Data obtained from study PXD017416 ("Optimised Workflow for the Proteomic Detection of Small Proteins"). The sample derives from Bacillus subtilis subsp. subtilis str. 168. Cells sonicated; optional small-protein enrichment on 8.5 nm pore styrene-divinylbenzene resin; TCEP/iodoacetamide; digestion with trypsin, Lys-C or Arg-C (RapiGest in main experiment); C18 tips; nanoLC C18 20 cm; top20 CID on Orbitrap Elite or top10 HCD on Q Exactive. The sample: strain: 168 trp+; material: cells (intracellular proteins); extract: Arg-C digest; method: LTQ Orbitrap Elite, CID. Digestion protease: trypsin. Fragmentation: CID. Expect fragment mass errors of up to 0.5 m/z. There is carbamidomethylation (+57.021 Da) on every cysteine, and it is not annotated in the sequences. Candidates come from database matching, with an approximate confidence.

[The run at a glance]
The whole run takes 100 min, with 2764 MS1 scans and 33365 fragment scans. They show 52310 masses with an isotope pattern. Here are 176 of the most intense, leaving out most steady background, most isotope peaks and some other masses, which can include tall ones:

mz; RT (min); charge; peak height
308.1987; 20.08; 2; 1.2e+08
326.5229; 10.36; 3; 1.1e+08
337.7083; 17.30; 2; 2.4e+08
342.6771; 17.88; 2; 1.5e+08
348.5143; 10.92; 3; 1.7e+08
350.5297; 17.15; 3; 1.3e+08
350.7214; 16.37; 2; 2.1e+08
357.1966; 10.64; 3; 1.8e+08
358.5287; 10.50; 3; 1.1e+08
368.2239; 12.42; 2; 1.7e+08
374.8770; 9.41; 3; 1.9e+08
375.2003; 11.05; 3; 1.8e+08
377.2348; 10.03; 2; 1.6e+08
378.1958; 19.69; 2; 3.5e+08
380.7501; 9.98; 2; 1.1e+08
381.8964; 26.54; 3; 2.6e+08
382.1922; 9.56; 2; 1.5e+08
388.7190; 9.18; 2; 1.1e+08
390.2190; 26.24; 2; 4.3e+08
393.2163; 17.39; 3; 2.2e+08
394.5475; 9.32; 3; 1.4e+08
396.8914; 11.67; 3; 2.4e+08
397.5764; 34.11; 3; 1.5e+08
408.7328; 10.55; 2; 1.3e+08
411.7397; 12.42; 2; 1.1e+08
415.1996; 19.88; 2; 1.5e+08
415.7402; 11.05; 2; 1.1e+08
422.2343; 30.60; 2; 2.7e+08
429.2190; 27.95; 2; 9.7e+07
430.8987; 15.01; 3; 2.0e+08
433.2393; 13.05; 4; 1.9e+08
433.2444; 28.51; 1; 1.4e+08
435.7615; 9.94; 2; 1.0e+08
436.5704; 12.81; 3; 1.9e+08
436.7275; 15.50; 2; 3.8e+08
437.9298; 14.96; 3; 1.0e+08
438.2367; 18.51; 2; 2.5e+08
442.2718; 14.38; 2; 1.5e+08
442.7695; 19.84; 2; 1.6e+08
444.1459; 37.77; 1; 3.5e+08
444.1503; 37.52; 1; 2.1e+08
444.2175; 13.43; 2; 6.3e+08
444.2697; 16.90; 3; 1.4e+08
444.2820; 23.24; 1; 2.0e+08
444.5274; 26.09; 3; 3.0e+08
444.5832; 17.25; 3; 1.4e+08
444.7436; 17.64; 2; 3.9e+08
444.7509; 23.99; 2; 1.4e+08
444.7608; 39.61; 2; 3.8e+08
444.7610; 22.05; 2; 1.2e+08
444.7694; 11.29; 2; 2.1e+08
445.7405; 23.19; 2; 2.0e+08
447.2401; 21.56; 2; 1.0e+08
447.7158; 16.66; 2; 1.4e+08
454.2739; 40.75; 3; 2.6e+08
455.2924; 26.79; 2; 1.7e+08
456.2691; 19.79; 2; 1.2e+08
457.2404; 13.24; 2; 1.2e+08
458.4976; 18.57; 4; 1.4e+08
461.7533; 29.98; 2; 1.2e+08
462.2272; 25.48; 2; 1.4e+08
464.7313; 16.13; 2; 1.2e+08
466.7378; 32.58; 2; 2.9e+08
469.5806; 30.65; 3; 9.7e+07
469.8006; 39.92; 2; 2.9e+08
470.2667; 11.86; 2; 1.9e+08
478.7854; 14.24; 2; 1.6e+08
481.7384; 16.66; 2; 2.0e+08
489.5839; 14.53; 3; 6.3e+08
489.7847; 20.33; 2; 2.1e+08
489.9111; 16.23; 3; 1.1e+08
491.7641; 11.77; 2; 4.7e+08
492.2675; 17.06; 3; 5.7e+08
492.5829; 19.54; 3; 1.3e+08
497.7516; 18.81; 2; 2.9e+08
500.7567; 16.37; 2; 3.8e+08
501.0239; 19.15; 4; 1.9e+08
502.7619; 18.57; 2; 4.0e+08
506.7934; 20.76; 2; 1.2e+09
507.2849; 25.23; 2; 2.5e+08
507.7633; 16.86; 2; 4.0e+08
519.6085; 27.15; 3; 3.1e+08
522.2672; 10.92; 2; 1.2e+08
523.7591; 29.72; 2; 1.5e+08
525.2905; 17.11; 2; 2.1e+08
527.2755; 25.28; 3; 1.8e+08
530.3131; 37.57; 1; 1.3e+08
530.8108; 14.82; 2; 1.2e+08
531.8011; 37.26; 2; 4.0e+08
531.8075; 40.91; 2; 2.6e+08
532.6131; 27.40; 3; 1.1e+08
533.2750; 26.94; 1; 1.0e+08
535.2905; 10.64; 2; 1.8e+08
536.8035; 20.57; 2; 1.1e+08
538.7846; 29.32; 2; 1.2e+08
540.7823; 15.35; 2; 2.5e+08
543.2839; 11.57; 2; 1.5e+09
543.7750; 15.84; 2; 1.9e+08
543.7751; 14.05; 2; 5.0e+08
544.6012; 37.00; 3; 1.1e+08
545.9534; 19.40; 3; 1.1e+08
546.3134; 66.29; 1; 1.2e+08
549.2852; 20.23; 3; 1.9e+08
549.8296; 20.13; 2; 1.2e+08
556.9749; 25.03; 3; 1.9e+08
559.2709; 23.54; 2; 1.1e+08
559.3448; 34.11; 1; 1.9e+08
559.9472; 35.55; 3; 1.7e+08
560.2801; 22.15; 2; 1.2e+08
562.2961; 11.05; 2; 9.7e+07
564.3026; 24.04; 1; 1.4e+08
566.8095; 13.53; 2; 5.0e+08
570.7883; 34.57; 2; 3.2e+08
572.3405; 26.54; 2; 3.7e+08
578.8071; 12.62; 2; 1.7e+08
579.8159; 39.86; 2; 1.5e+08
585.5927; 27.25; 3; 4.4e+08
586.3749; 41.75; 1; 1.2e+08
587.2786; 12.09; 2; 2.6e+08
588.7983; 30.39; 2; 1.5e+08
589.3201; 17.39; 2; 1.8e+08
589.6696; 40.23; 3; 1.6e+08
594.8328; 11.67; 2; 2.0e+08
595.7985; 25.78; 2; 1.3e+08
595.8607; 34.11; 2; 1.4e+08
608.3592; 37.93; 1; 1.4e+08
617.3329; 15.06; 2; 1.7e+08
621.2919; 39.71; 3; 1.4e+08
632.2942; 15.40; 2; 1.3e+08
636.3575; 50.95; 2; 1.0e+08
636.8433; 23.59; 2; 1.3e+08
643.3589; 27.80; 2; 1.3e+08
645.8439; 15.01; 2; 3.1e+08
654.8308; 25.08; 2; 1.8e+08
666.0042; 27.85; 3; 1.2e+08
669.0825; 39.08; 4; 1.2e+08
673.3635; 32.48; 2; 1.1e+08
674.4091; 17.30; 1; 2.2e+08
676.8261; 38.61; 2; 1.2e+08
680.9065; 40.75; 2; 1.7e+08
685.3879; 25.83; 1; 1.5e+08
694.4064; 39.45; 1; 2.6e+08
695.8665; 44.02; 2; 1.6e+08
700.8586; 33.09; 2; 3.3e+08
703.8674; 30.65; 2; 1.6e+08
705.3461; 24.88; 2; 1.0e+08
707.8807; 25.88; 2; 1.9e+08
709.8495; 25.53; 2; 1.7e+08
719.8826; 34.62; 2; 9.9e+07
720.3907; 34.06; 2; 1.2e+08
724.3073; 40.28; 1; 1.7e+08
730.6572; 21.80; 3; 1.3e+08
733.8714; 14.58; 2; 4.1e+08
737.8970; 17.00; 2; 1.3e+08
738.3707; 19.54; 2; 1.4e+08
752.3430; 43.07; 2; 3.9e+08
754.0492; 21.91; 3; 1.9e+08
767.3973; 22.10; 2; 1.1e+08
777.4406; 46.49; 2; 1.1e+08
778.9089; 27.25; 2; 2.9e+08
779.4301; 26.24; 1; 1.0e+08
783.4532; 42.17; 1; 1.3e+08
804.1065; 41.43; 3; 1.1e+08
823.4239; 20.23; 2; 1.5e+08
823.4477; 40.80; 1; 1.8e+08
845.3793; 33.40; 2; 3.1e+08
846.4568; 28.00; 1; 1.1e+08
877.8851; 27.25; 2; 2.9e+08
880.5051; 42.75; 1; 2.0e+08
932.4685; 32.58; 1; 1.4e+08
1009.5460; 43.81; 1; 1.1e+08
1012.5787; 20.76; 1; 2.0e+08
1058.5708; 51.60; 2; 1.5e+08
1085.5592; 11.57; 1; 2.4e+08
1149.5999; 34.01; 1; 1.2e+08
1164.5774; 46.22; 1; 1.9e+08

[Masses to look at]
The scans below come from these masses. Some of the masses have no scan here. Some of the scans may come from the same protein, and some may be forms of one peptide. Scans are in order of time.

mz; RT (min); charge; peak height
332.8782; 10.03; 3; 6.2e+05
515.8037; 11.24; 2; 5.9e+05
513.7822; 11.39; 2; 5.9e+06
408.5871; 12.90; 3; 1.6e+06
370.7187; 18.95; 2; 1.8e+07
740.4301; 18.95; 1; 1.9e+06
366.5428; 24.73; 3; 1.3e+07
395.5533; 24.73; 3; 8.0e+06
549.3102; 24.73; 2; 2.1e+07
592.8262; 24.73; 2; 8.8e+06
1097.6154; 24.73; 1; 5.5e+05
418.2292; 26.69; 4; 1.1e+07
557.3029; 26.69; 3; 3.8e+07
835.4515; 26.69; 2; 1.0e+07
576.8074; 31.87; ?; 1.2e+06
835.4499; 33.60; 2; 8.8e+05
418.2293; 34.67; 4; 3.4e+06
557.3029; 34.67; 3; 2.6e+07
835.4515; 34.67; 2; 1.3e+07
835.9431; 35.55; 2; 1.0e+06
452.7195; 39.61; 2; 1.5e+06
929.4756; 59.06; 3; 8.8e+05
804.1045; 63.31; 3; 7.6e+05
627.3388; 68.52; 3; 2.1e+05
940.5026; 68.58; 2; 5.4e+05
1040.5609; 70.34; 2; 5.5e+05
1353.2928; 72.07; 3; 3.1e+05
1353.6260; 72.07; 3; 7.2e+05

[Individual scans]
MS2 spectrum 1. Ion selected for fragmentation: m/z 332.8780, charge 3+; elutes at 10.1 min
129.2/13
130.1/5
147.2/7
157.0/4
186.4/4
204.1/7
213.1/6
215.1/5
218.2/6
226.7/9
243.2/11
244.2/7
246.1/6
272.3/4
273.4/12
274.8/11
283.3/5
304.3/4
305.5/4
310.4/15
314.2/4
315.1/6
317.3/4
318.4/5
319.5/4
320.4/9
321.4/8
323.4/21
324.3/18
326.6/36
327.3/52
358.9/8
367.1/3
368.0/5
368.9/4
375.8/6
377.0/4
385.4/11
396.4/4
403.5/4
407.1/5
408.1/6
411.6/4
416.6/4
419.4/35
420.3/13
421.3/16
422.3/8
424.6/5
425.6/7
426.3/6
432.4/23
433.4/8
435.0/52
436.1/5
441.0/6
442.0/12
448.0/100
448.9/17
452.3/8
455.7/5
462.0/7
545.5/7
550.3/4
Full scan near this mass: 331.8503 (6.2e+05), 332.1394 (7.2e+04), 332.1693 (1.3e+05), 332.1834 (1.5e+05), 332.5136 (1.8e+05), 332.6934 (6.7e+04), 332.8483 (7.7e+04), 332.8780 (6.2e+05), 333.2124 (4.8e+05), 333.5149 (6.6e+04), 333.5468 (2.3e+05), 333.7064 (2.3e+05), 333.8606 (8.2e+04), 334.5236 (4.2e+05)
Marked peaks: 129.2 = y1-H2O | 147.2 = y1 | 226.7 = b4^2+ | 246.1 = y2 | 273.4 = y5^2+ | 327.3 = prec-H2O^3+ | 385.4 = y7^2+ | 432.4 = y4 | 433.4 = y4 isotope | 435.0 = y8^2+ | 452.3 = b4 | 545.5 = y5
Proposed peptides: {"KVSHLVSVK": "near certain"}
Source protein: Large ribosomal subunit protein uL30 (rpmD, P19947)

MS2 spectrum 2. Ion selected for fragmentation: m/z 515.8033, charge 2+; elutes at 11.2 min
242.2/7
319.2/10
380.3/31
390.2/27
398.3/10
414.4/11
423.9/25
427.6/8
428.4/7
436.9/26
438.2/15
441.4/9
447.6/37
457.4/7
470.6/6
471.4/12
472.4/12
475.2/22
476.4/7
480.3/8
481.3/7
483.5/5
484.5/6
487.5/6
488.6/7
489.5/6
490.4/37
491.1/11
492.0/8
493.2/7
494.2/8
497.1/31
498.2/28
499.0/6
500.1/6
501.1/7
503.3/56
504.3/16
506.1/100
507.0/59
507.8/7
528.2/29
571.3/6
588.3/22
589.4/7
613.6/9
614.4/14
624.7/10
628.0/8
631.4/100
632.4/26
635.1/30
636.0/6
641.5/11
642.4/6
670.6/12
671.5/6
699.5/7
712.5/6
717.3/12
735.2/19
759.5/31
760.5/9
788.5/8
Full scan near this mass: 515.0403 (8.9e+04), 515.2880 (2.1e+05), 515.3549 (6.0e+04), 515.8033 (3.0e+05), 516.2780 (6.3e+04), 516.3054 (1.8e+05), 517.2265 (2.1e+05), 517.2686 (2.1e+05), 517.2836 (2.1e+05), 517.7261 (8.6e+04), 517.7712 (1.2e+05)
Marked peaks: 319.2 = y3 | 380.3 = y7^2+ | 390.2 = y4 | 436.9 = y8^2+ | 503.3 = y5 | 504.3 = y5 isotope | 528.2 = b5 | 631.4 = y6 | 632.4 = y6 isotope | 641.5 = b6 | 712.5 = b7 | 759.5 = y7 | 760.5 = y7 isotope
Proposed peptides: {"SAIKQIASGR": "near certain"}
Source protein: Glutamate synthase [NADPH] large chain (gltA, P39812)

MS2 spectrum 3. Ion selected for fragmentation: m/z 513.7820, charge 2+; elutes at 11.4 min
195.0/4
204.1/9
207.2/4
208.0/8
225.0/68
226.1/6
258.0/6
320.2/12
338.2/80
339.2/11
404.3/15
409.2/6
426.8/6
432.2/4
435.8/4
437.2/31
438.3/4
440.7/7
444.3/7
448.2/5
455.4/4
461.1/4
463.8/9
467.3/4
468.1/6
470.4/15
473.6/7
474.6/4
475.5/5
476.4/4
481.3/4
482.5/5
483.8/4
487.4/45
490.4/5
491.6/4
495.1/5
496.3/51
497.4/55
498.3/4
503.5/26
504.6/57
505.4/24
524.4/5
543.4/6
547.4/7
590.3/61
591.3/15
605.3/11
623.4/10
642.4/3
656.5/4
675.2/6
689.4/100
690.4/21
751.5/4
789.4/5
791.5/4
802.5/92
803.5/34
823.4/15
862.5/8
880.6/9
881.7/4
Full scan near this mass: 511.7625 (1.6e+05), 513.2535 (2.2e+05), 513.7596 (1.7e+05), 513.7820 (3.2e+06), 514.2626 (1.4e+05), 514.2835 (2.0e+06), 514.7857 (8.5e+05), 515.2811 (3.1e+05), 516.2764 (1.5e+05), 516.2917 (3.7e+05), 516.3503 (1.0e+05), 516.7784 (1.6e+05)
Marked peaks: 207.2 = b2-H2O | 225.0 = b2 | 258.0 = y2-H2O | 320.2 = b3-H2O | 338.2 = b3 | 404.3 = y3 | 437.2 = b4 | 438.3 = b4 isotope | 470.4 = y8^2+ | 503.5 = y4 | 504.6 = prec-H2O^2+ | 524.4 = b5 | 590.3 = y5 | 591.3 = y5 isotope | 605.3 = b6-H2O | 623.4 = b6 | 689.4 = y6 | 690.4 = y6 isotope | 751.5 = b7 | 802.5 = y7 | 803.5 = y7 isotope | 862.5 = b8-H2O | 880.6 = b8 | 881.7 = b8 isotope
Proposed peptides: {"SHLVSVKEQ": "near certain"}
Source protein: Large ribosomal subunit protein uL30 (rpmD, P19947)

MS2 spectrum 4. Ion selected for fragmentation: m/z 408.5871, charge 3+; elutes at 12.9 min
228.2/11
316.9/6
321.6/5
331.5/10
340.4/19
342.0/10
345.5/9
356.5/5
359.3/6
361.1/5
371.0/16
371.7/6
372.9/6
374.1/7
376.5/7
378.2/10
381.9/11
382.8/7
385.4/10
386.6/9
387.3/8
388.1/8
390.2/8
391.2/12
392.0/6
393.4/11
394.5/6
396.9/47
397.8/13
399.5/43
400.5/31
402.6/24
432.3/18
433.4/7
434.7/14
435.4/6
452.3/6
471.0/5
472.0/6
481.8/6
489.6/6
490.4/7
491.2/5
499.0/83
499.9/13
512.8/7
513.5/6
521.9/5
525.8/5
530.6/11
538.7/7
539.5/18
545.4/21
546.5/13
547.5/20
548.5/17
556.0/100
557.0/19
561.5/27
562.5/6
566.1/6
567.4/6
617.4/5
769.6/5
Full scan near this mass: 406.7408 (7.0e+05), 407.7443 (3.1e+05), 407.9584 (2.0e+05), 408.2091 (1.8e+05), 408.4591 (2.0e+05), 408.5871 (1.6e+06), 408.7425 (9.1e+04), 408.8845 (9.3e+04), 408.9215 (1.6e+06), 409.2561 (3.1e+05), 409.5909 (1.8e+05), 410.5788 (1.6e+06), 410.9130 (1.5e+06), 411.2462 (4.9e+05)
Compared with scan 1, this peptide measures about 227.13 Da heavier. The peaks in common include scan 1's y4, y5, y7^2+ and y8^2+. Moved by the same mass, divided by the ion's charge: scan 1's b4^2+ to 340.4 (b6^2+ here).
Marked peaks: 331.5 = b6-H2O^2+ | 340.4 = b6^2+ | 342.0 = y6^2+ | 385.4 = y7^2+ | 396.9 = b7^2+ | 432.3 = y4 | 433.4 = y4 isotope | 434.7 = y8^2+ | 499.0 = y9^2+ | 530.6 = b10-H2O^2+ | 539.5 = b10^2+ | 545.4 = y5 | 556.0 = y10^2+ | 769.6 = y7
Proposed peptides: {"INKVSHLVSVK": "near certain"}
Source protein: Large ribosomal subunit protein uL30 (rpmD, P19947)

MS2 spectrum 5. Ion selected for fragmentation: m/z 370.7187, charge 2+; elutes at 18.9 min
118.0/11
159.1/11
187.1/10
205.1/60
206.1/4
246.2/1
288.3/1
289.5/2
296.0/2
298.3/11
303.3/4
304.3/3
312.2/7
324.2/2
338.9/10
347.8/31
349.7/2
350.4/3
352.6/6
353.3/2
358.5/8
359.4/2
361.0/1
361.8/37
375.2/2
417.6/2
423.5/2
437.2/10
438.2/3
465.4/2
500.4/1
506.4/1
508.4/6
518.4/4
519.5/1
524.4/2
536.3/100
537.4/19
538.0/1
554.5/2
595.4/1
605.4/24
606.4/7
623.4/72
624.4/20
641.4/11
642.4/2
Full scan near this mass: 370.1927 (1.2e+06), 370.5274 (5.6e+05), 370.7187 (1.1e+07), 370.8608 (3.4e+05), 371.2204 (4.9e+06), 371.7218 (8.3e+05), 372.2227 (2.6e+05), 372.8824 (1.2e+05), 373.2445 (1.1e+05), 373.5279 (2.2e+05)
Marked peaks: 118.0 = y1 | 159.1 = a2 | 187.1 = b2 | 205.1 = y2 | 324.2 = b3 | 361.8 = prec-H2O^2+ | 437.2 = b4 | 438.2 = b4 isotope | 518.4 = b5-H2O | 519.5 = b5-H2O isotope | 536.3 = b5 | 537.4 = b5 isotope | 605.4 = b6-H2O | 606.4 = b6-H2O isotope | 623.4 = b6 | 624.4 = b6 isotope | 641.4 = y6 | 642.4 = y6 isotope
Proposed peptides: {"VSHLVSV": "near certain"}
Source protein: Large ribosomal subunit protein uL30 (rpmD, P19947)

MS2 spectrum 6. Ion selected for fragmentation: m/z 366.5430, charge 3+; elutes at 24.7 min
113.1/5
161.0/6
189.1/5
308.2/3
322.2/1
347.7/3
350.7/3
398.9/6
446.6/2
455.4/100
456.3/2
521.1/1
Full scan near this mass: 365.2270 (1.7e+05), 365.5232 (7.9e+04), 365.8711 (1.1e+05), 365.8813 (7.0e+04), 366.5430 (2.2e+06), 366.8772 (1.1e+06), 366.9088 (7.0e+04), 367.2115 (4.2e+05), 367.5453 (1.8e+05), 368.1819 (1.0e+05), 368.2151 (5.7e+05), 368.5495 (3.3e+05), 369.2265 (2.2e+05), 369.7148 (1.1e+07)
Marked peaks: 161.0 = a2 | 189.1 = b2 | 347.7 = y9^3+ | 398.9 = y7^2+ | 455.4 = y4 or y8^2+
Proposed peptides: {"GMINKVSHLV": "likely"}
Source protein: Large ribosomal subunit protein uL30 (rpmD, P19947), if the peptide is right

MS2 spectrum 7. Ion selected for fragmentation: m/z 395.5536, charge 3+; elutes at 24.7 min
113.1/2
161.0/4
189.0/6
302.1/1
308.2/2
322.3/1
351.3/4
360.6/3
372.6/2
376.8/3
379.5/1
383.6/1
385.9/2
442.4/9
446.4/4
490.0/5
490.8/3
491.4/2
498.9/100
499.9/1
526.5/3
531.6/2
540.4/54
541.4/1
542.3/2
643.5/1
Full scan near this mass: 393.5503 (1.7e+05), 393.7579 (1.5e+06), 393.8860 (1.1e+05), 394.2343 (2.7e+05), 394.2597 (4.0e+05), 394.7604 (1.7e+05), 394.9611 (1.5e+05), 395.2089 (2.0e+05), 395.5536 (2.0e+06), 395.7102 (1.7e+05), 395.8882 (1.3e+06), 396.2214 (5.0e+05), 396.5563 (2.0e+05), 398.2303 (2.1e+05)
Marked peaks: 161.0 = a2 | 189.0 = b2 | 360.6 = b10^3+ | 442.4 = y8^2+ | 498.9 = y9^2+ | 540.4 = b10^2+ | 542.3 = y5
Proposed peptides: {"GMINKVSHLVS": "near certain"}
Source protein: Large ribosomal subunit protein uL30 (rpmD, P19947)

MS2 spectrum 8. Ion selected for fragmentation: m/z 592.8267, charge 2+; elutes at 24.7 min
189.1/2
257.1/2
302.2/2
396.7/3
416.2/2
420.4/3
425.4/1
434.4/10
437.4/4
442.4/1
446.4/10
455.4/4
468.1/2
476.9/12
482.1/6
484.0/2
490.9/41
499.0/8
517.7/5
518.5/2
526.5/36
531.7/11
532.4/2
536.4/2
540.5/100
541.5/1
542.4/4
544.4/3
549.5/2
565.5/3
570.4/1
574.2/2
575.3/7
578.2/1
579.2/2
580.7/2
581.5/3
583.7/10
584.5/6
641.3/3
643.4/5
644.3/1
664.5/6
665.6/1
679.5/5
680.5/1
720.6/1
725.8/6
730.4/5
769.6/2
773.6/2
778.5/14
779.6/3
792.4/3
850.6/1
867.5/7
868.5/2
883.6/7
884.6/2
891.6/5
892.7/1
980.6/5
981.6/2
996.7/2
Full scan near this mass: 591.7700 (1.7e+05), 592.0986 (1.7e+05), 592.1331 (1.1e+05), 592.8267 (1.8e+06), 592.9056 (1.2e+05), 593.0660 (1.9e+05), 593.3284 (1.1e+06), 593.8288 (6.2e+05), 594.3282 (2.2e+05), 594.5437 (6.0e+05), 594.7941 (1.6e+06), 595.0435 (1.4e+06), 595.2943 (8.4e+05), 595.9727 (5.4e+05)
The same neutral mass as scan 7, in a different charge state and at about the same time. Shared peaks include that scan's b10^2+, y5 and y9^2+.
Marked peaks: 302.2 = b3 | 434.4 = b8^2+ | 437.4 = y4-H2O | 455.4 = y4 | 490.9 = b9^2+ | 499.0 = y9^2+ | 526.5 = b5-H2O | 540.5 = b10^2+ | 542.4 = y5 | 544.4 = b5 | 583.7 = prec-H2O^2+ | 641.3 = y6 | 643.4 = b6 | 644.3 = b6 isotope | 730.4 = b7 | 769.6 = y7 | 867.5 = b8 | 868.5 = b8 isotope | 883.6 = y8 | 884.6 = y8 isotope | 980.6 = b9 | 981.6 = b9 isotope
Proposed peptides: {"GMINKVSHLVS": "near certain"}
Source protein: Large ribosomal subunit protein uL30 (rpmD, P19947)

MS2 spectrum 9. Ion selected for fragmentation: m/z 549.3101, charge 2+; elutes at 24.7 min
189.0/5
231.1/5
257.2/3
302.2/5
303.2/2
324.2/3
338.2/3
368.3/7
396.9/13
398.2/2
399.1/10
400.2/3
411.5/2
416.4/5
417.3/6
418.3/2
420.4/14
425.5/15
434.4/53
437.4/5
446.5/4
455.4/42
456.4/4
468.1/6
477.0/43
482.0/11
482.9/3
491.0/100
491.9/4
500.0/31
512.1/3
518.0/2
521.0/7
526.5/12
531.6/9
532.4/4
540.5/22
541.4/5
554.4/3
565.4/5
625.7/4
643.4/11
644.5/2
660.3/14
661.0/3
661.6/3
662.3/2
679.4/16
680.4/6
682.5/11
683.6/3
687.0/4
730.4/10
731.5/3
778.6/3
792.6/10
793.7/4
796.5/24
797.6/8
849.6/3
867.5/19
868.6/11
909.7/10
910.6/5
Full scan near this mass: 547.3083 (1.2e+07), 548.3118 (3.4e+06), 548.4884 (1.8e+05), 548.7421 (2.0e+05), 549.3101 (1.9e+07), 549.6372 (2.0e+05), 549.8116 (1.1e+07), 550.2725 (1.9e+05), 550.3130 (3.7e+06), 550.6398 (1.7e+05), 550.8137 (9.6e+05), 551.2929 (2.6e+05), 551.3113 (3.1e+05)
Compared with scan 8, the neutral mass is about 87.03 Da lighter. The two peak together, so the shorter may have broken off the longer in the ion source. Recurring here: scan 8's b3, b6, b7, b8, b8^2+ and b9^2+. Moved by the same mass: that scan's y4 to 368.3 (y3 here), y5 to 455.4 (y4 here), y6 to 554.4 (y5 here), y7 to 682.5 (y6 here), y8 to 796.5 (y7 here).
Marked peaks: 189.0 = b2 | 231.1 = y2 | 302.2 = b3 | 368.3 = y3 | 398.2 = b4-H2O | 399.1 = b4-NH3 or y7^2+ | 416.4 = b4 | 434.4 = b8^2+ | 437.4 = y4-H2O | 455.4 = y4 | 456.4 = y4 isotope | 491.0 = b9^2+ | 526.5 = b5-H2O | 540.5 = prec-H2O^2+ | 554.4 = y5 | 643.4 = b6 | 644.5 = b6 isotope | 682.5 = y6 | 683.6 = y6 isotope | 730.4 = b7 | 731.5 = b7 isotope | 778.6 = y7-H2O | 796.5 = y7 | 797.6 = y7 isotope | 849.6 = b8-H2O | 867.5 = b8 | 868.6 = b8 isotope | 909.7 = y8 | 910.6 = y8 isotope
Proposed peptides: {"GMINKVSHLV": "near certain"}
Source protein: Large ribosomal subunit protein uL30 (rpmD, P19947)

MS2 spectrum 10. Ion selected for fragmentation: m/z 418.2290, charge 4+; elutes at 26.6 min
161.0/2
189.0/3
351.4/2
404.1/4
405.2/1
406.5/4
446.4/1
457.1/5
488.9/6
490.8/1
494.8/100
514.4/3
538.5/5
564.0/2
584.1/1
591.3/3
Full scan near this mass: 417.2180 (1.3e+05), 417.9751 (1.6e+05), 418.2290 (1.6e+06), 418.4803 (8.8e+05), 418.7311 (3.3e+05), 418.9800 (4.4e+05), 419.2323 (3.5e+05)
Marked peaks: 161.0 = a2 | 189.0 = b2 | 457.1 = y12^3+ | 494.8 = y13^3+ | 514.4 = y9^2+ | 538.5 = y14^3+ | 591.3 = y5
Proposed peptides: {"GMINKVSHLVSVKEQ(+0.98)": "very likely", "GMINKVSHLVSVKEQ with an M+1 precursor": "long shot"}
Either deamidation, or the instrument picked a heavier isotope.
Source protein: Large ribosomal subunit protein uL30 (rpmD, P19947)

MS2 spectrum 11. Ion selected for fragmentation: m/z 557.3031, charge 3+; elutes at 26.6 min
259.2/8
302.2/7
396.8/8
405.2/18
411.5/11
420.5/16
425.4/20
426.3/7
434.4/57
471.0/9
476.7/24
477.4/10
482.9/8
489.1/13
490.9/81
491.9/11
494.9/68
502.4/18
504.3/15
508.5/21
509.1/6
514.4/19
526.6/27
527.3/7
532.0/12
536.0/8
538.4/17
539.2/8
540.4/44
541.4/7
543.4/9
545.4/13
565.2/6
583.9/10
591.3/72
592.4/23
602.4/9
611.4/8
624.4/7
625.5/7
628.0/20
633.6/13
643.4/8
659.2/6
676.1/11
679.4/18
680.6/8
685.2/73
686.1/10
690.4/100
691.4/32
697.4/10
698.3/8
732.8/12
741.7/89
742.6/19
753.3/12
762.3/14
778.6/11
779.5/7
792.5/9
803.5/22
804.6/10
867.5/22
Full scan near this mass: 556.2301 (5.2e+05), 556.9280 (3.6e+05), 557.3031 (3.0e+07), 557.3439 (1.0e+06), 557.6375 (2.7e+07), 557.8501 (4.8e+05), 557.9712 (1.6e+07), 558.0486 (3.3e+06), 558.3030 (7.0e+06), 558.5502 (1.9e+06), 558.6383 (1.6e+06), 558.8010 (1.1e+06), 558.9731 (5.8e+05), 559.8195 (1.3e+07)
The same neutral mass as scan 10, at another charge and at about the same time. The peaks in common include that scan's y5, y9^2+ and y13^3+.
Marked peaks: 302.2 = b3 | 405.2 = y3 | 425.4 = b8-H2O^2+ | 434.4 = b8^2+ | 471.0 = y8^2+ | 490.9 = b9^2+ | 494.9 = y13^3+ | 504.3 = y4 | 514.4 = y9^2+ | 527.3 = b5-NH3 | 540.4 = b10^2+ | 583.9 = b11^2+ | 591.3 = y5 | 592.4 = y5 isotope | 624.4 = b12-H2O^2+ | 628.0 = y11^2+ | 633.6 = b12^2+ | 643.4 = b6 | 685.2 = y12^2+ | 690.4 = y6 | 691.4 = y6 isotope | 697.4 = b13^2+ | 741.7 = y13^2+ | 803.5 = y7 | 804.6 = y7 isotope | 867.5 = b8
Proposed peptides: {"GMINKVSHLVSVKEQ(+0.98)": "very likely"}
Source protein: Large ribosomal subunit protein uL30 (rpmD, P19947)

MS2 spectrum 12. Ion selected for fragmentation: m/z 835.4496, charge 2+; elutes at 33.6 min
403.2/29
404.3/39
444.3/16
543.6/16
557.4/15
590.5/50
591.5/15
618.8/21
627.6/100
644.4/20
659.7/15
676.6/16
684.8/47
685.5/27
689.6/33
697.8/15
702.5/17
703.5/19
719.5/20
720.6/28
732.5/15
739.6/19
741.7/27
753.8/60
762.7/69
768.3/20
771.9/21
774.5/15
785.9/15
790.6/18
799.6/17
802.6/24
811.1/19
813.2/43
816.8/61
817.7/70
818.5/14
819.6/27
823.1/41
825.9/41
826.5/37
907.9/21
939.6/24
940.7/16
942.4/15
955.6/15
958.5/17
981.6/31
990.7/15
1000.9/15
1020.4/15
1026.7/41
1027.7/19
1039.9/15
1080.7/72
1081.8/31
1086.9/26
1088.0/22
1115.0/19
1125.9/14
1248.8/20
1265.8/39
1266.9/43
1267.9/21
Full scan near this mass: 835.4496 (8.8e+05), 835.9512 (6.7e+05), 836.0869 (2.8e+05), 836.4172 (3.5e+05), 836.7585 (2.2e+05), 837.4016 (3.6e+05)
Relative to scan 3, the neutral mass is about 643.34 Da heavier. The peaks in common include that scan's y3, y5, y6 and y7. Shifted by that mass: that scan's b3 to 981.6 (b9 here), b4 to 1080.7 (b10 here), b6 to 1266.9 (b12 here).
Marked peaks: 404.3 = y3 | 590.5 = y5 | 591.5 = y5 isotope | 627.6 = y11^2+ | 644.4 = b6 | 689.6 = y6 | 741.7 = y13^2+ | 762.7 = b14^2+ | 802.6 = y7 | 826.5 = prec-H2O^2+ | 939.6 = y8 | 940.7 = y8 isotope | 981.6 = b9 | 1026.7 = y9 | 1027.7 = y9 isotope | 1080.7 = b10 | 1081.8 = b10 isotope | 1125.9 = y10 | 1248.8 = b12-H2O | 1266.9 = b12 | 1267.9 = b12 isotope
Proposed peptides: {"GMIN(+0.98)KVSHLVSVKEQ": "near certain"}
Source protein: Large ribosomal subunit protein uL30 (rpmD, P19947)

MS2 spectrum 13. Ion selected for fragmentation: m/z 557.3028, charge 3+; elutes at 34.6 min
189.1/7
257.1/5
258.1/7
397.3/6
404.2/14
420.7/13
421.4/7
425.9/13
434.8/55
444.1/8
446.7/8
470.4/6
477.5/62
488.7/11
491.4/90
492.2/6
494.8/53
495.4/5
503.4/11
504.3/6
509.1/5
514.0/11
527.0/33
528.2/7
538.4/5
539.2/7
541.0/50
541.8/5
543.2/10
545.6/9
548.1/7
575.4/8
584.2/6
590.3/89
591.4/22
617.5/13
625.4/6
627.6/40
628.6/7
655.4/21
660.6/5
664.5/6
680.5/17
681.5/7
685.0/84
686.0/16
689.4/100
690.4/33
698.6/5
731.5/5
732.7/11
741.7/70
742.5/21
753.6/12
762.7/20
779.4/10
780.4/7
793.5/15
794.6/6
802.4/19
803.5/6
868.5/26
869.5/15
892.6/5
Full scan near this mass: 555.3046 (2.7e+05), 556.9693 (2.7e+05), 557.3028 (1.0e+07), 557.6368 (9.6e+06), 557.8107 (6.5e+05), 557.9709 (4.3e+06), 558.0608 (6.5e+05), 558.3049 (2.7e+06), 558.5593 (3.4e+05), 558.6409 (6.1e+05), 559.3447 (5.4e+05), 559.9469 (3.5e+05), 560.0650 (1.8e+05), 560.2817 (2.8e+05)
Same neutral mass as scan 10, in a different charge state, but 8 min later. A modification may sit on another residue here, which would move the fragments between the two sites. Shared peaks include that scan's b2, y9^2+ and y13^3+.
Marked peaks: 189.1 = b2 | 258.1 = y2-H2O | 404.2 = y3 | 425.9 = b8-H2O^2+ | 434.8 = b8^2+ | 470.4 = y8^2+ | 491.4 = b9^2+ | 494.8 = y13^3+ | 503.4 = y4 | 514.0 = y9^2+ | 541.0 = b10^2+ | 584.2 = b11^2+ | 590.3 = y5 | 591.4 = y5 isotope | 627.6 = y11^2+ | 685.0 = y12^2+ | 689.4 = y6 | 690.4 = y6 isotope | 731.5 = b7 | 732.7 = y13-H2O^2+ | 741.7 = y13^2+ | 753.6 = b14-H2O^2+ | 762.7 = b14^2+ | 802.4 = y7 | 803.5 = y7 isotope | 868.5 = b8 | 869.5 = b8 isotope
Proposed peptides: {"GMIN(+0.98)KVSHLVSVKEQ": "very likely"}
Source protein: Large ribosomal subunit protein uL30 (rpmD, P19947)

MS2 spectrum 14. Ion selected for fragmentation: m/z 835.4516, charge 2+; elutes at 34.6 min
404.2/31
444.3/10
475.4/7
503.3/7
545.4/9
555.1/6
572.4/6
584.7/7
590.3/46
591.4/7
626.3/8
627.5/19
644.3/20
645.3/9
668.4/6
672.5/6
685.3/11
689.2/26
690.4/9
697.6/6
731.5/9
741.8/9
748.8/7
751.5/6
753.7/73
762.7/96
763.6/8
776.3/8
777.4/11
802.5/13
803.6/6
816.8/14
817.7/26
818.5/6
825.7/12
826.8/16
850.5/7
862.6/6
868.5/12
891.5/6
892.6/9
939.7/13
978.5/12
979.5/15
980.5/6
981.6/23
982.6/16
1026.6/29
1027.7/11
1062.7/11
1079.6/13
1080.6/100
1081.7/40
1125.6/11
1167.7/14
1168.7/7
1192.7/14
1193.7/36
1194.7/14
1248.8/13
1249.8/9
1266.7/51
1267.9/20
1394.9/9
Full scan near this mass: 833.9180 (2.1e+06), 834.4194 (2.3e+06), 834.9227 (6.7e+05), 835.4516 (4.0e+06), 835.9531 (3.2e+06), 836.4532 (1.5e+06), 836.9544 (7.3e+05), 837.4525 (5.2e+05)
Same neutral mass as scan 13, in a different charge state and at about the same time. The peaks in common include scan 13's b7, b8, b14^2+, y3, y4, y5, y7 and y11^2+.
Marked peaks: 404.2 = y3 | 503.3 = y4 | 545.4 = b5 | 572.4 = y5-H2O | 590.3 = y5 | 591.4 = y5 isotope | 626.3 = b6-H2O | 627.5 = y11^2+ | 644.3 = b6 | 645.3 = b6 isotope | 672.5 = y6-NH3 | 731.5 = b7 | 762.7 = b14^2+ | 802.5 = y7 | 803.6 = y7 isotope | 826.8 = prec-H2O^2+ | 850.5 = b8-H2O | 868.5 = b8 | 939.7 = y8 | 981.6 = b9 | 982.6 = b9 isotope | 1026.6 = y9 | 1027.7 = y9 isotope | 1080.6 = b10 | 1081.7 = b10 isotope | 1125.6 = y10 | 1167.7 = b11 | 1168.7 = b11 isotope | 1248.8 = b12-H2O | 1249.8 = b12-H2O isotope | 1266.7 = b12 | 1267.9 = b12 isotope | 1394.9 = b13
Proposed peptides: {"GMIN(+0.98)KVSHLVSVKEQ": "near certain"}
Source protein: Large ribosomal subunit protein uL30 (rpmD, P19947)

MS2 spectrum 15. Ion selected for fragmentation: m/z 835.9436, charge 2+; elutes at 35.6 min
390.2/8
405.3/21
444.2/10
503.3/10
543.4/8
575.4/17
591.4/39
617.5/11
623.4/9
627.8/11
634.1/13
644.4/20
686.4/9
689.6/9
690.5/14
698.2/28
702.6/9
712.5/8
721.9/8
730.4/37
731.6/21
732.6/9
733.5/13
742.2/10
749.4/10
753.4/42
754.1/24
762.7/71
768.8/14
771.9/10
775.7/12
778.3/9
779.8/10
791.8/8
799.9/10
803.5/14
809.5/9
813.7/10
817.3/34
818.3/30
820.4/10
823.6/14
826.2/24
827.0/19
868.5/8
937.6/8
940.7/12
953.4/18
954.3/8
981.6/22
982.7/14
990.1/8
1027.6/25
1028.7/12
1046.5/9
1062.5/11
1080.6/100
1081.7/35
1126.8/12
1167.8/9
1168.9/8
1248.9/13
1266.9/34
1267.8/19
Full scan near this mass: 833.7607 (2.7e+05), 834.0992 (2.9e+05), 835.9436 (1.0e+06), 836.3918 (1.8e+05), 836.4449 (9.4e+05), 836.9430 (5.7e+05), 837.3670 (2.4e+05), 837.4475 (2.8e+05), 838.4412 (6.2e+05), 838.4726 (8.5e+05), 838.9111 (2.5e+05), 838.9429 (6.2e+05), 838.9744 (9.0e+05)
Relative to scan 14, the neutral mass is about 0.98 Da heavier. Shared peaks include scan 14's b6, b8, b9, b10, b11, b12 and b14^2+.
Marked peaks: 405.3 = y3 | 591.4 = y5 | 644.4 = b6 | 690.5 = y6 | 742.2 = y13^2+ | 762.7 = b14^2+ | 803.5 = y7 | 868.5 = b8 | 940.7 = y8 | 981.6 = b9 | 982.7 = b9 isotope | 1027.6 = y9 | 1028.7 = y9 isotope | 1080.6 = b10 | 1081.7 = b10 isotope | 1126.8 = y10 | 1167.8 = b11 | 1168.9 = b11 isotope | 1266.9 = b12 | 1267.8 = b12 isotope
Proposed peptides: {"GMIN(+0.98)KVSHLVSVKEQ(+0.98)": "near certain"}
Source protein: Large ribosomal subunit protein uL30 (rpmD, P19947)

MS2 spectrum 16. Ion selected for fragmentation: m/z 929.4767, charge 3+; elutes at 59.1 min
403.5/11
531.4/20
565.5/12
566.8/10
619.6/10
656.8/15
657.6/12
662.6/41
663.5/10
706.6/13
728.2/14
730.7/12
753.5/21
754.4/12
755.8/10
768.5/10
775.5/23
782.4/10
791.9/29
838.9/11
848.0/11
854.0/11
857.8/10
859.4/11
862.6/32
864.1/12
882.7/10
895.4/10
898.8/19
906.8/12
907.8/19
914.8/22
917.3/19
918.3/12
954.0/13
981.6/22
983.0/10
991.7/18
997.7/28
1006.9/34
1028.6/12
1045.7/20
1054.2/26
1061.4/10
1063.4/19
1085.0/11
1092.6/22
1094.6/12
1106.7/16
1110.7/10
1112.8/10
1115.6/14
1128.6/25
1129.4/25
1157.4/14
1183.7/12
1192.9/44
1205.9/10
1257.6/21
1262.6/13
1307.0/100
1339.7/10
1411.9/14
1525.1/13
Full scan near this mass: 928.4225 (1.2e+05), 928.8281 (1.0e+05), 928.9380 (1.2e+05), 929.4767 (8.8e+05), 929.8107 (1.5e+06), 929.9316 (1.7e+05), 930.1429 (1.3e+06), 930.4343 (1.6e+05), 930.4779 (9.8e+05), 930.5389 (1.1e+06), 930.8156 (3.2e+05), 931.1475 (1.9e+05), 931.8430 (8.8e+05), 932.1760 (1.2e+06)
Marked peaks: 403.5 = y3 | 531.4 = y4 | 662.6 = y5 | 663.5 = y5 isotope | 706.6 = b15^2+ | 775.5 = y6 | 791.9 = b17^2+ | 848.0 = b18^2+ | 862.6 = y7 | 898.8 = b19^2+ | 991.7 = y8 | 997.7 = b21-H2O^2+ | 1006.9 = b21^2+ | 1054.2 = b22-H2O^2+ | 1063.4 = b22^2+ | 1092.6 = y9 | 1094.6 = b12 | 1115.6 = y20^2+ | 1128.6 = b23^2+ | 1192.9 = b24^2+ | 1205.9 = y10 | 1257.6 = b25^2+ | 1262.6 = y11 | 1307.0 = b26^2+ | 1411.9 = b15 | 1525.1 = b16
Proposed peptides: {"GAAVTSAYSASKFAVLGLTESLMQEVR": "near certain"}
Source protein: Uncharacterized oxidoreductase YoxD (yoxD, P14802)

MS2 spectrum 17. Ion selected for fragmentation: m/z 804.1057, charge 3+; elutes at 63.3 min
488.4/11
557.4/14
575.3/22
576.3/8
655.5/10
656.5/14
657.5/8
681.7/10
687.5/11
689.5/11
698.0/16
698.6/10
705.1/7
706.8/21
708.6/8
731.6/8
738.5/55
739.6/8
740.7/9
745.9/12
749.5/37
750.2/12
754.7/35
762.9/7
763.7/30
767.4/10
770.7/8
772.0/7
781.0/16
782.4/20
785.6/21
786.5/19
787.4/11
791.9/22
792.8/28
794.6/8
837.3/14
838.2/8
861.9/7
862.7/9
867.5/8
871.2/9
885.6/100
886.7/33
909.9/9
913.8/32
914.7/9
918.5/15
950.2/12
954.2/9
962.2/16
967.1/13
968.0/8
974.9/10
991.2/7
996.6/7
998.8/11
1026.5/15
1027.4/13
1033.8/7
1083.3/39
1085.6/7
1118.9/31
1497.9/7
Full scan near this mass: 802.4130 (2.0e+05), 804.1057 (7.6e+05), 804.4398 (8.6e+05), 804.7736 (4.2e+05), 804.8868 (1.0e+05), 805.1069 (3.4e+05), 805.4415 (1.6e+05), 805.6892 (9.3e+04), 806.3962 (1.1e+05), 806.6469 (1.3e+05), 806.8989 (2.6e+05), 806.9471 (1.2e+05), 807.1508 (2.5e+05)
Marked peaks: 488.4 = y4 | 557.4 = y5-H2O | 575.3 = y5 | 576.3 = y5 isotope | 687.5 = b7 | 698.0 = b14-H2O^2+ | 706.8 = b14^2+ | 738.5 = y6 | 739.6 = y6 isotope | 740.7 = y13-H2O^2+ | 749.5 = y13^2+ | 754.7 = b15-H2O^2+ | 763.7 = b15^2+ | 837.3 = b16^2+ | 862.7 = y15^2+ | 867.5 = y7-H2O | 885.6 = y7 | 886.7 = y7 isotope | 913.8 = b9 | 914.7 = b9 isotope | 918.5 = b17^2+ | 962.2 = b18^2+ | 998.8 = y8 | 1026.5 = b19^2+ | 1083.3 = b20^2+ | 1085.6 = y9 | 1118.9 = b21^2+ | 1497.9 = y13
Proposed peptides: {"KTTTVGVIIPDISSIFYSELAR": "near certain"}
Source protein: Catabolite control protein A (ccpA, P25144)

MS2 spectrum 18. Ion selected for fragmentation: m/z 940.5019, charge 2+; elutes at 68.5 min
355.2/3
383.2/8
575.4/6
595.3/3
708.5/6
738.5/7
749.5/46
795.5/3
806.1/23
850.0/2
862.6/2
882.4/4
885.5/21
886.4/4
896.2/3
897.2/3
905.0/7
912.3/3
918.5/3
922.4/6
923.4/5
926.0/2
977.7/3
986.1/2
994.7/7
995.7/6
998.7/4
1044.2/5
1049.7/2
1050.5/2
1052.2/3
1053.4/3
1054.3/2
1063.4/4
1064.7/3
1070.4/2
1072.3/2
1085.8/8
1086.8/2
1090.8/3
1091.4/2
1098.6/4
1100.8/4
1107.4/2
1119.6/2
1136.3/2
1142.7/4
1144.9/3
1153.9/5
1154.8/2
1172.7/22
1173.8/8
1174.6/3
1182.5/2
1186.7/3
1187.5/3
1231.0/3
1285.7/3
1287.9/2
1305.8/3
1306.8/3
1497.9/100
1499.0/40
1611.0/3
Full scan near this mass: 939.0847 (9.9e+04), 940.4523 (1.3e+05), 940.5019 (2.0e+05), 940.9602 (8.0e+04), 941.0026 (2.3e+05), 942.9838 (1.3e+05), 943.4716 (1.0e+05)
Against scan 17, the neutral mass is about 530.31 Da lighter. Recurring here: scan 17's y5, y6, y7, y8, y9, y13, y13^2+ and y15^2+.
Marked peaks: 575.4 = y5 | 595.3 = b6 | 708.5 = b7 | 738.5 = y6 | 749.5 = y13^2+ | 795.5 = b8 | 806.1 = y14^2+ | 862.6 = y15^2+ | 885.5 = y7 | 886.4 = y7 isotope | 977.7 = b10-H2O | 995.7 = b10 | 998.7 = y8 | 1085.8 = y9 | 1086.8 = y9 isotope | 1142.7 = b11 | 1172.7 = y10 | 1173.8 = y10 isotope | 1285.7 = y11 | 1287.9 = b12-H2O | 1305.8 = b12 | 1306.8 = b12 isotope | 1497.9 = y13 | 1499.0 = y13 isotope | 1611.0 = y14
Proposed peptides: {"GVIIPDISSIFYSELAR": "near certain"}
Source protein: Catabolite control protein A (ccpA, P25144)

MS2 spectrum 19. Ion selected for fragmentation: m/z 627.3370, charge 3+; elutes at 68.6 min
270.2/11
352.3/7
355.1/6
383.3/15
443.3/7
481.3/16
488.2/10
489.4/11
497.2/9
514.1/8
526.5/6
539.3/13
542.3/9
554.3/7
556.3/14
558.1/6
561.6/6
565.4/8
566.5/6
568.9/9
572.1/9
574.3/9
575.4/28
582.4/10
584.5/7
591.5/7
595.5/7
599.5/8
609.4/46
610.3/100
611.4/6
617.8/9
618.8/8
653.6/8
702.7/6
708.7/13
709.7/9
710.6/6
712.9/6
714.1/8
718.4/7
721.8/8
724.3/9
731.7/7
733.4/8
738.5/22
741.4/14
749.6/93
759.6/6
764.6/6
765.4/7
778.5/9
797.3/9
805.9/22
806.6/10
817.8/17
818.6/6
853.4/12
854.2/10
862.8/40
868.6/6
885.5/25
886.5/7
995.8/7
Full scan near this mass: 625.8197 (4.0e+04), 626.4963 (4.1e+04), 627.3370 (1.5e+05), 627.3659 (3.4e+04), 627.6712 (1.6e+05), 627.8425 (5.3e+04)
Same neutral mass as scan 18, in a different charge state and at about the same time. Shared peaks include that scan's y5, y6, y7, y13^2+, y14^2+ and y15^2+.
Marked peaks: 270.2 = b3 | 383.3 = b4 | 443.3 = y7^2+ | 488.2 = y4 | 489.4 = b10-H2O^2+ | 572.1 = b11^2+ | 575.4 = y5 | 653.6 = b12^2+ | 738.5 = y6 | 749.6 = y13^2+ | 805.9 = y14^2+ | 853.4 = b16^2+ or y15-H2O^2+ | 862.8 = y15^2+ | 885.5 = y7 | 886.5 = y7 isotope
Proposed peptides: {"GVIIPDISSIFYSELAR": "near certain"}
Source protein: Catabolite control protein A (ccpA, P25144)

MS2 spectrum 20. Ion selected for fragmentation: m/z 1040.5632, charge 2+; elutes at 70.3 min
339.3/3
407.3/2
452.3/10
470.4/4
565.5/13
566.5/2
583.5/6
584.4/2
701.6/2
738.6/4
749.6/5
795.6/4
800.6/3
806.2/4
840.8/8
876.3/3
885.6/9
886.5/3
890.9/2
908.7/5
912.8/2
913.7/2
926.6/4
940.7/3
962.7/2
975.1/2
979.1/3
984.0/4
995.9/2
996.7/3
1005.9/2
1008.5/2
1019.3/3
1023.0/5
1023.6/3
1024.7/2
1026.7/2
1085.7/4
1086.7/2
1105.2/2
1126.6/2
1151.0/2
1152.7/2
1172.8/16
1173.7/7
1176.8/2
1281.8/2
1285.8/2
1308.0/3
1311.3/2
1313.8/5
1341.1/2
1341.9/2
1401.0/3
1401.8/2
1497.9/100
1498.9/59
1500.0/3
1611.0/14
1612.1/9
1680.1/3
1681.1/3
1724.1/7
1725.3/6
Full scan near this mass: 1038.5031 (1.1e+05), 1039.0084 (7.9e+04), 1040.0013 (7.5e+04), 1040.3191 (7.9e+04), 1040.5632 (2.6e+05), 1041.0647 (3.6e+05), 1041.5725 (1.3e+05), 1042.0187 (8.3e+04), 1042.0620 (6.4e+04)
Against scan 18, the neutral mass is about 200.12 Da heavier. The peaks in common include that scan's y6, y7, y9, y10, y13, y13^2+, y14 and y14^2+. Shifted by that mass: scan 18's b6 to 795.6 (b8 here), b7 to 908.7 (b9 here), b8 to 995.9 (b10 here).
Marked peaks: 339.3 = b4-H2O | 452.3 = b5-H2O | 565.5 = b6-H2O | 566.5 = b6-H2O isotope | 583.5 = b6 | 584.4 = b6 isotope | 738.6 = y6 | 749.6 = y13^2+ | 795.6 = b8 | 806.2 = y14^2+ | 885.6 = y7 | 886.5 = y7 isotope | 908.7 = b9 | 940.7 = y17^2+ | 995.9 = b10 | 1085.7 = y9 | 1086.7 = y9 isotope | 1172.8 = y10 | 1173.7 = y10 isotope | 1497.9 = y13 | 1498.9 = y13 isotope | 1611.0 = y14 | 1612.1 = y14 isotope | 1724.1 = y15 | 1725.3 = y15 isotope
Proposed peptides: {"TVGVIIPDISSIFYSELAR": "near certain"}
Source protein: Catabolite control protein A (ccpA, P25144)

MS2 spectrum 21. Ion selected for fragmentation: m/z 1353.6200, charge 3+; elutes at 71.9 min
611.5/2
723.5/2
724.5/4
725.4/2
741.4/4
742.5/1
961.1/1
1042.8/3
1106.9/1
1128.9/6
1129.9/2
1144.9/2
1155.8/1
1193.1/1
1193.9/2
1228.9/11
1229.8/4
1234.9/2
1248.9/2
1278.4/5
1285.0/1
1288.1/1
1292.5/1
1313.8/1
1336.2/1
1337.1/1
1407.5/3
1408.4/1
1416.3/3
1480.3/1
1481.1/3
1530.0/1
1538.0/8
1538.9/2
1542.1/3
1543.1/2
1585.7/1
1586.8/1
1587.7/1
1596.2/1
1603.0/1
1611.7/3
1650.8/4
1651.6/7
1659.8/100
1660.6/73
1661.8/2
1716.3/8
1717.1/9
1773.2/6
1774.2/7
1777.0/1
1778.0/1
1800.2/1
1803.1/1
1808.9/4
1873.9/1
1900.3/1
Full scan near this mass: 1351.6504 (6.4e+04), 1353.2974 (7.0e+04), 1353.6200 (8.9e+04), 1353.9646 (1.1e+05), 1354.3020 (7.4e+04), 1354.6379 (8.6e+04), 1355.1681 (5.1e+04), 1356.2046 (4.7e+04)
Marked peaks: 724.5 = b7-NH3 | 725.4 = b7-NH3 isotope | 741.4 = b7 | 742.5 = b7 isotope | 1042.8 = y18^2+ | 1128.9 = y20^2+ | 1144.9 = y30^3+ | 1228.9 = y22^2+ | 1278.4 = y23^2+ | 1538.0 = y27^2+ | 1542.1 = y14 | 1543.1 = y14 isotope | 1611.7 = y28^2+ | 1659.8 = y29^2+ | 1716.3 = y30^2+ | 1808.9 = y32^2+
Proposed peptides: {"ALEEANLPFN(+0.98)EQFVAEGDYTYDSGLEALQHLMSLDK": "toss-up", "ALEEANLPFNEQ(+0.98)FVAEGDYTYDSGLEALQHLMSLDK": "long shot", "ALEEANLPFNEQFVAEGDYTYDSGLEALQ(+0.98)HLMSLDK": "long shot"}
Positional isomers that this scan does not fully resolve.
Source protein: Catabolite control protein A (ccpA, P25144), if the peptide is right

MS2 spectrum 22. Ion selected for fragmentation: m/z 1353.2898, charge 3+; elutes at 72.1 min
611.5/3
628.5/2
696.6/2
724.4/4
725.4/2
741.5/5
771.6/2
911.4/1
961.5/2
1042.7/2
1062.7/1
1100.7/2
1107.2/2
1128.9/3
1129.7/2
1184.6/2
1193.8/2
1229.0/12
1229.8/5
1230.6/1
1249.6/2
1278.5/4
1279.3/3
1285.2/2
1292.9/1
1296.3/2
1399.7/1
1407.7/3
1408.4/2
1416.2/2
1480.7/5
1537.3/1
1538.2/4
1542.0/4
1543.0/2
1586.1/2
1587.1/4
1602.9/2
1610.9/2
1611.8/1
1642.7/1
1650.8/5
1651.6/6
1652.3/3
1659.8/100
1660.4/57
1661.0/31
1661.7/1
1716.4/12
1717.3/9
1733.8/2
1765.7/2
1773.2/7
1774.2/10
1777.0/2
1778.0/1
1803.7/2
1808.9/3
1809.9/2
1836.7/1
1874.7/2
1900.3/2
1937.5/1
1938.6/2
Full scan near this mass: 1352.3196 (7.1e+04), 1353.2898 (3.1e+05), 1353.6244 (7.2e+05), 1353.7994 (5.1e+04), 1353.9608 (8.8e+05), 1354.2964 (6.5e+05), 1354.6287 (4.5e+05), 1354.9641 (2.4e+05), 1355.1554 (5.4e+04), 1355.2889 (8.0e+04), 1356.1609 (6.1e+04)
Marked peaks: 611.5 = b6-NH3 | 628.5 = b6 | 724.4 = b7-NH3 | 725.4 = b7-NH3 isotope | 741.5 = b7 | 1128.9 = y20^2+ | 1229.0 = y22^2+ | 1278.5 = y23^2+ | 1480.7 = y26^2+ | 1542.0 = y14 | 1543.0 = y14 isotope | 1586.1 = b14-NH3 | 1602.9 = b14 | 1773.2 = y31^2+
Proposed peptides: {"ALEEANLPFNEQFVAEGDYTYDSGLEALQHLMSLDK": "very likely"}
Source protein: Catabolite control protein A (ccpA, P25144)

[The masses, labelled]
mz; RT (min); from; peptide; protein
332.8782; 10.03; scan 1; KVSHLVSVK; rpmD
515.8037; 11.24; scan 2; SAIKQIASGR; gltA
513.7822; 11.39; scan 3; SHLVSVKEQ; rpmD
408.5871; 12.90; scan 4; INKVSHLVSVK; rpmD
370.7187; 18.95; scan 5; VSHLVSV; rpmD
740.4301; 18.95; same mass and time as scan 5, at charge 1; VSHLVSV; rpmD
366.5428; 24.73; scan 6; GMINKVSHLV (uncertain); rpmD, if the peptide is right
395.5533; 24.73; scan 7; GMINKVSHLVS; rpmD
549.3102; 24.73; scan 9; GMINKVSHLV; rpmD
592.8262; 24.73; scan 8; GMINKVSHLVS; rpmD
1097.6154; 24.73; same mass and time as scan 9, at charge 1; GMINKVSHLV; rpmD
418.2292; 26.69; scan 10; GMINKVSHLVSVKEQ(+0.98); rpmD
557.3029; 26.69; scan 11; GMINKVSHLVSVKEQ(+0.98); rpmD
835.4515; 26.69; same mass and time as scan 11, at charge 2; GMINKVSHLVSVKEQ(+0.98); rpmD
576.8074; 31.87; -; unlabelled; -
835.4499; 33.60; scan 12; GMIN(+0.98)KVSHLVSVKEQ; rpmD
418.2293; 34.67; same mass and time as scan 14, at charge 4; GMIN(+0.98)KVSHLVSVKEQ; rpmD
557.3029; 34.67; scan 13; GMIN(+0.98)KVSHLVSVKEQ; rpmD
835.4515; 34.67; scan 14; GMIN(+0.98)KVSHLVSVKEQ; rpmD
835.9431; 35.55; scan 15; GMIN(+0.98)KVSHLVSVKEQ(+0.98); rpmD
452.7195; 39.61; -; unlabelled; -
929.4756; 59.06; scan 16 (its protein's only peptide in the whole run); GAAVTSAYSASKFAVLGLTESLMQEVR; yoxD (rests on one peptide)
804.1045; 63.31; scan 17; KTTTVGVIIPDISSIFYSELAR; ccpA
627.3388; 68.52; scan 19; GVIIPDISSIFYSELAR; ccpA
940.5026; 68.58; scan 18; GVIIPDISSIFYSELAR; ccpA
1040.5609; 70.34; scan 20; TVGVIIPDISSIFYSELAR; ccpA
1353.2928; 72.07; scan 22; ALEEANLPFNEQFVAEGDYTYDSGLEALQHLMSLDK; ccpA
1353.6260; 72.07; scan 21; ALEEANLPFN(+0.98)EQFVAEGDYTYDSGLEALQHLMSLDK (only a guess); ccpA, if the peptide is right

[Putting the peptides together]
- Scans 1, 3, 4, 5, 7, 8, 9, 10, 11, 12, 13, 14 and 15: 7 peptides of Large ribosomal subunit protein uL30 (rpmD, P19947). These scans cover residues 45-59 of its 59 residues. Scan 6 may belong here too.
- Scans 17, 18, 19, 20 and 22: 4 peptides of Catabolite control protein A (ccpA, P25144). These scans cover residues 60-81 and 204-239 of its 334 residues. Scan 21 may belong here too.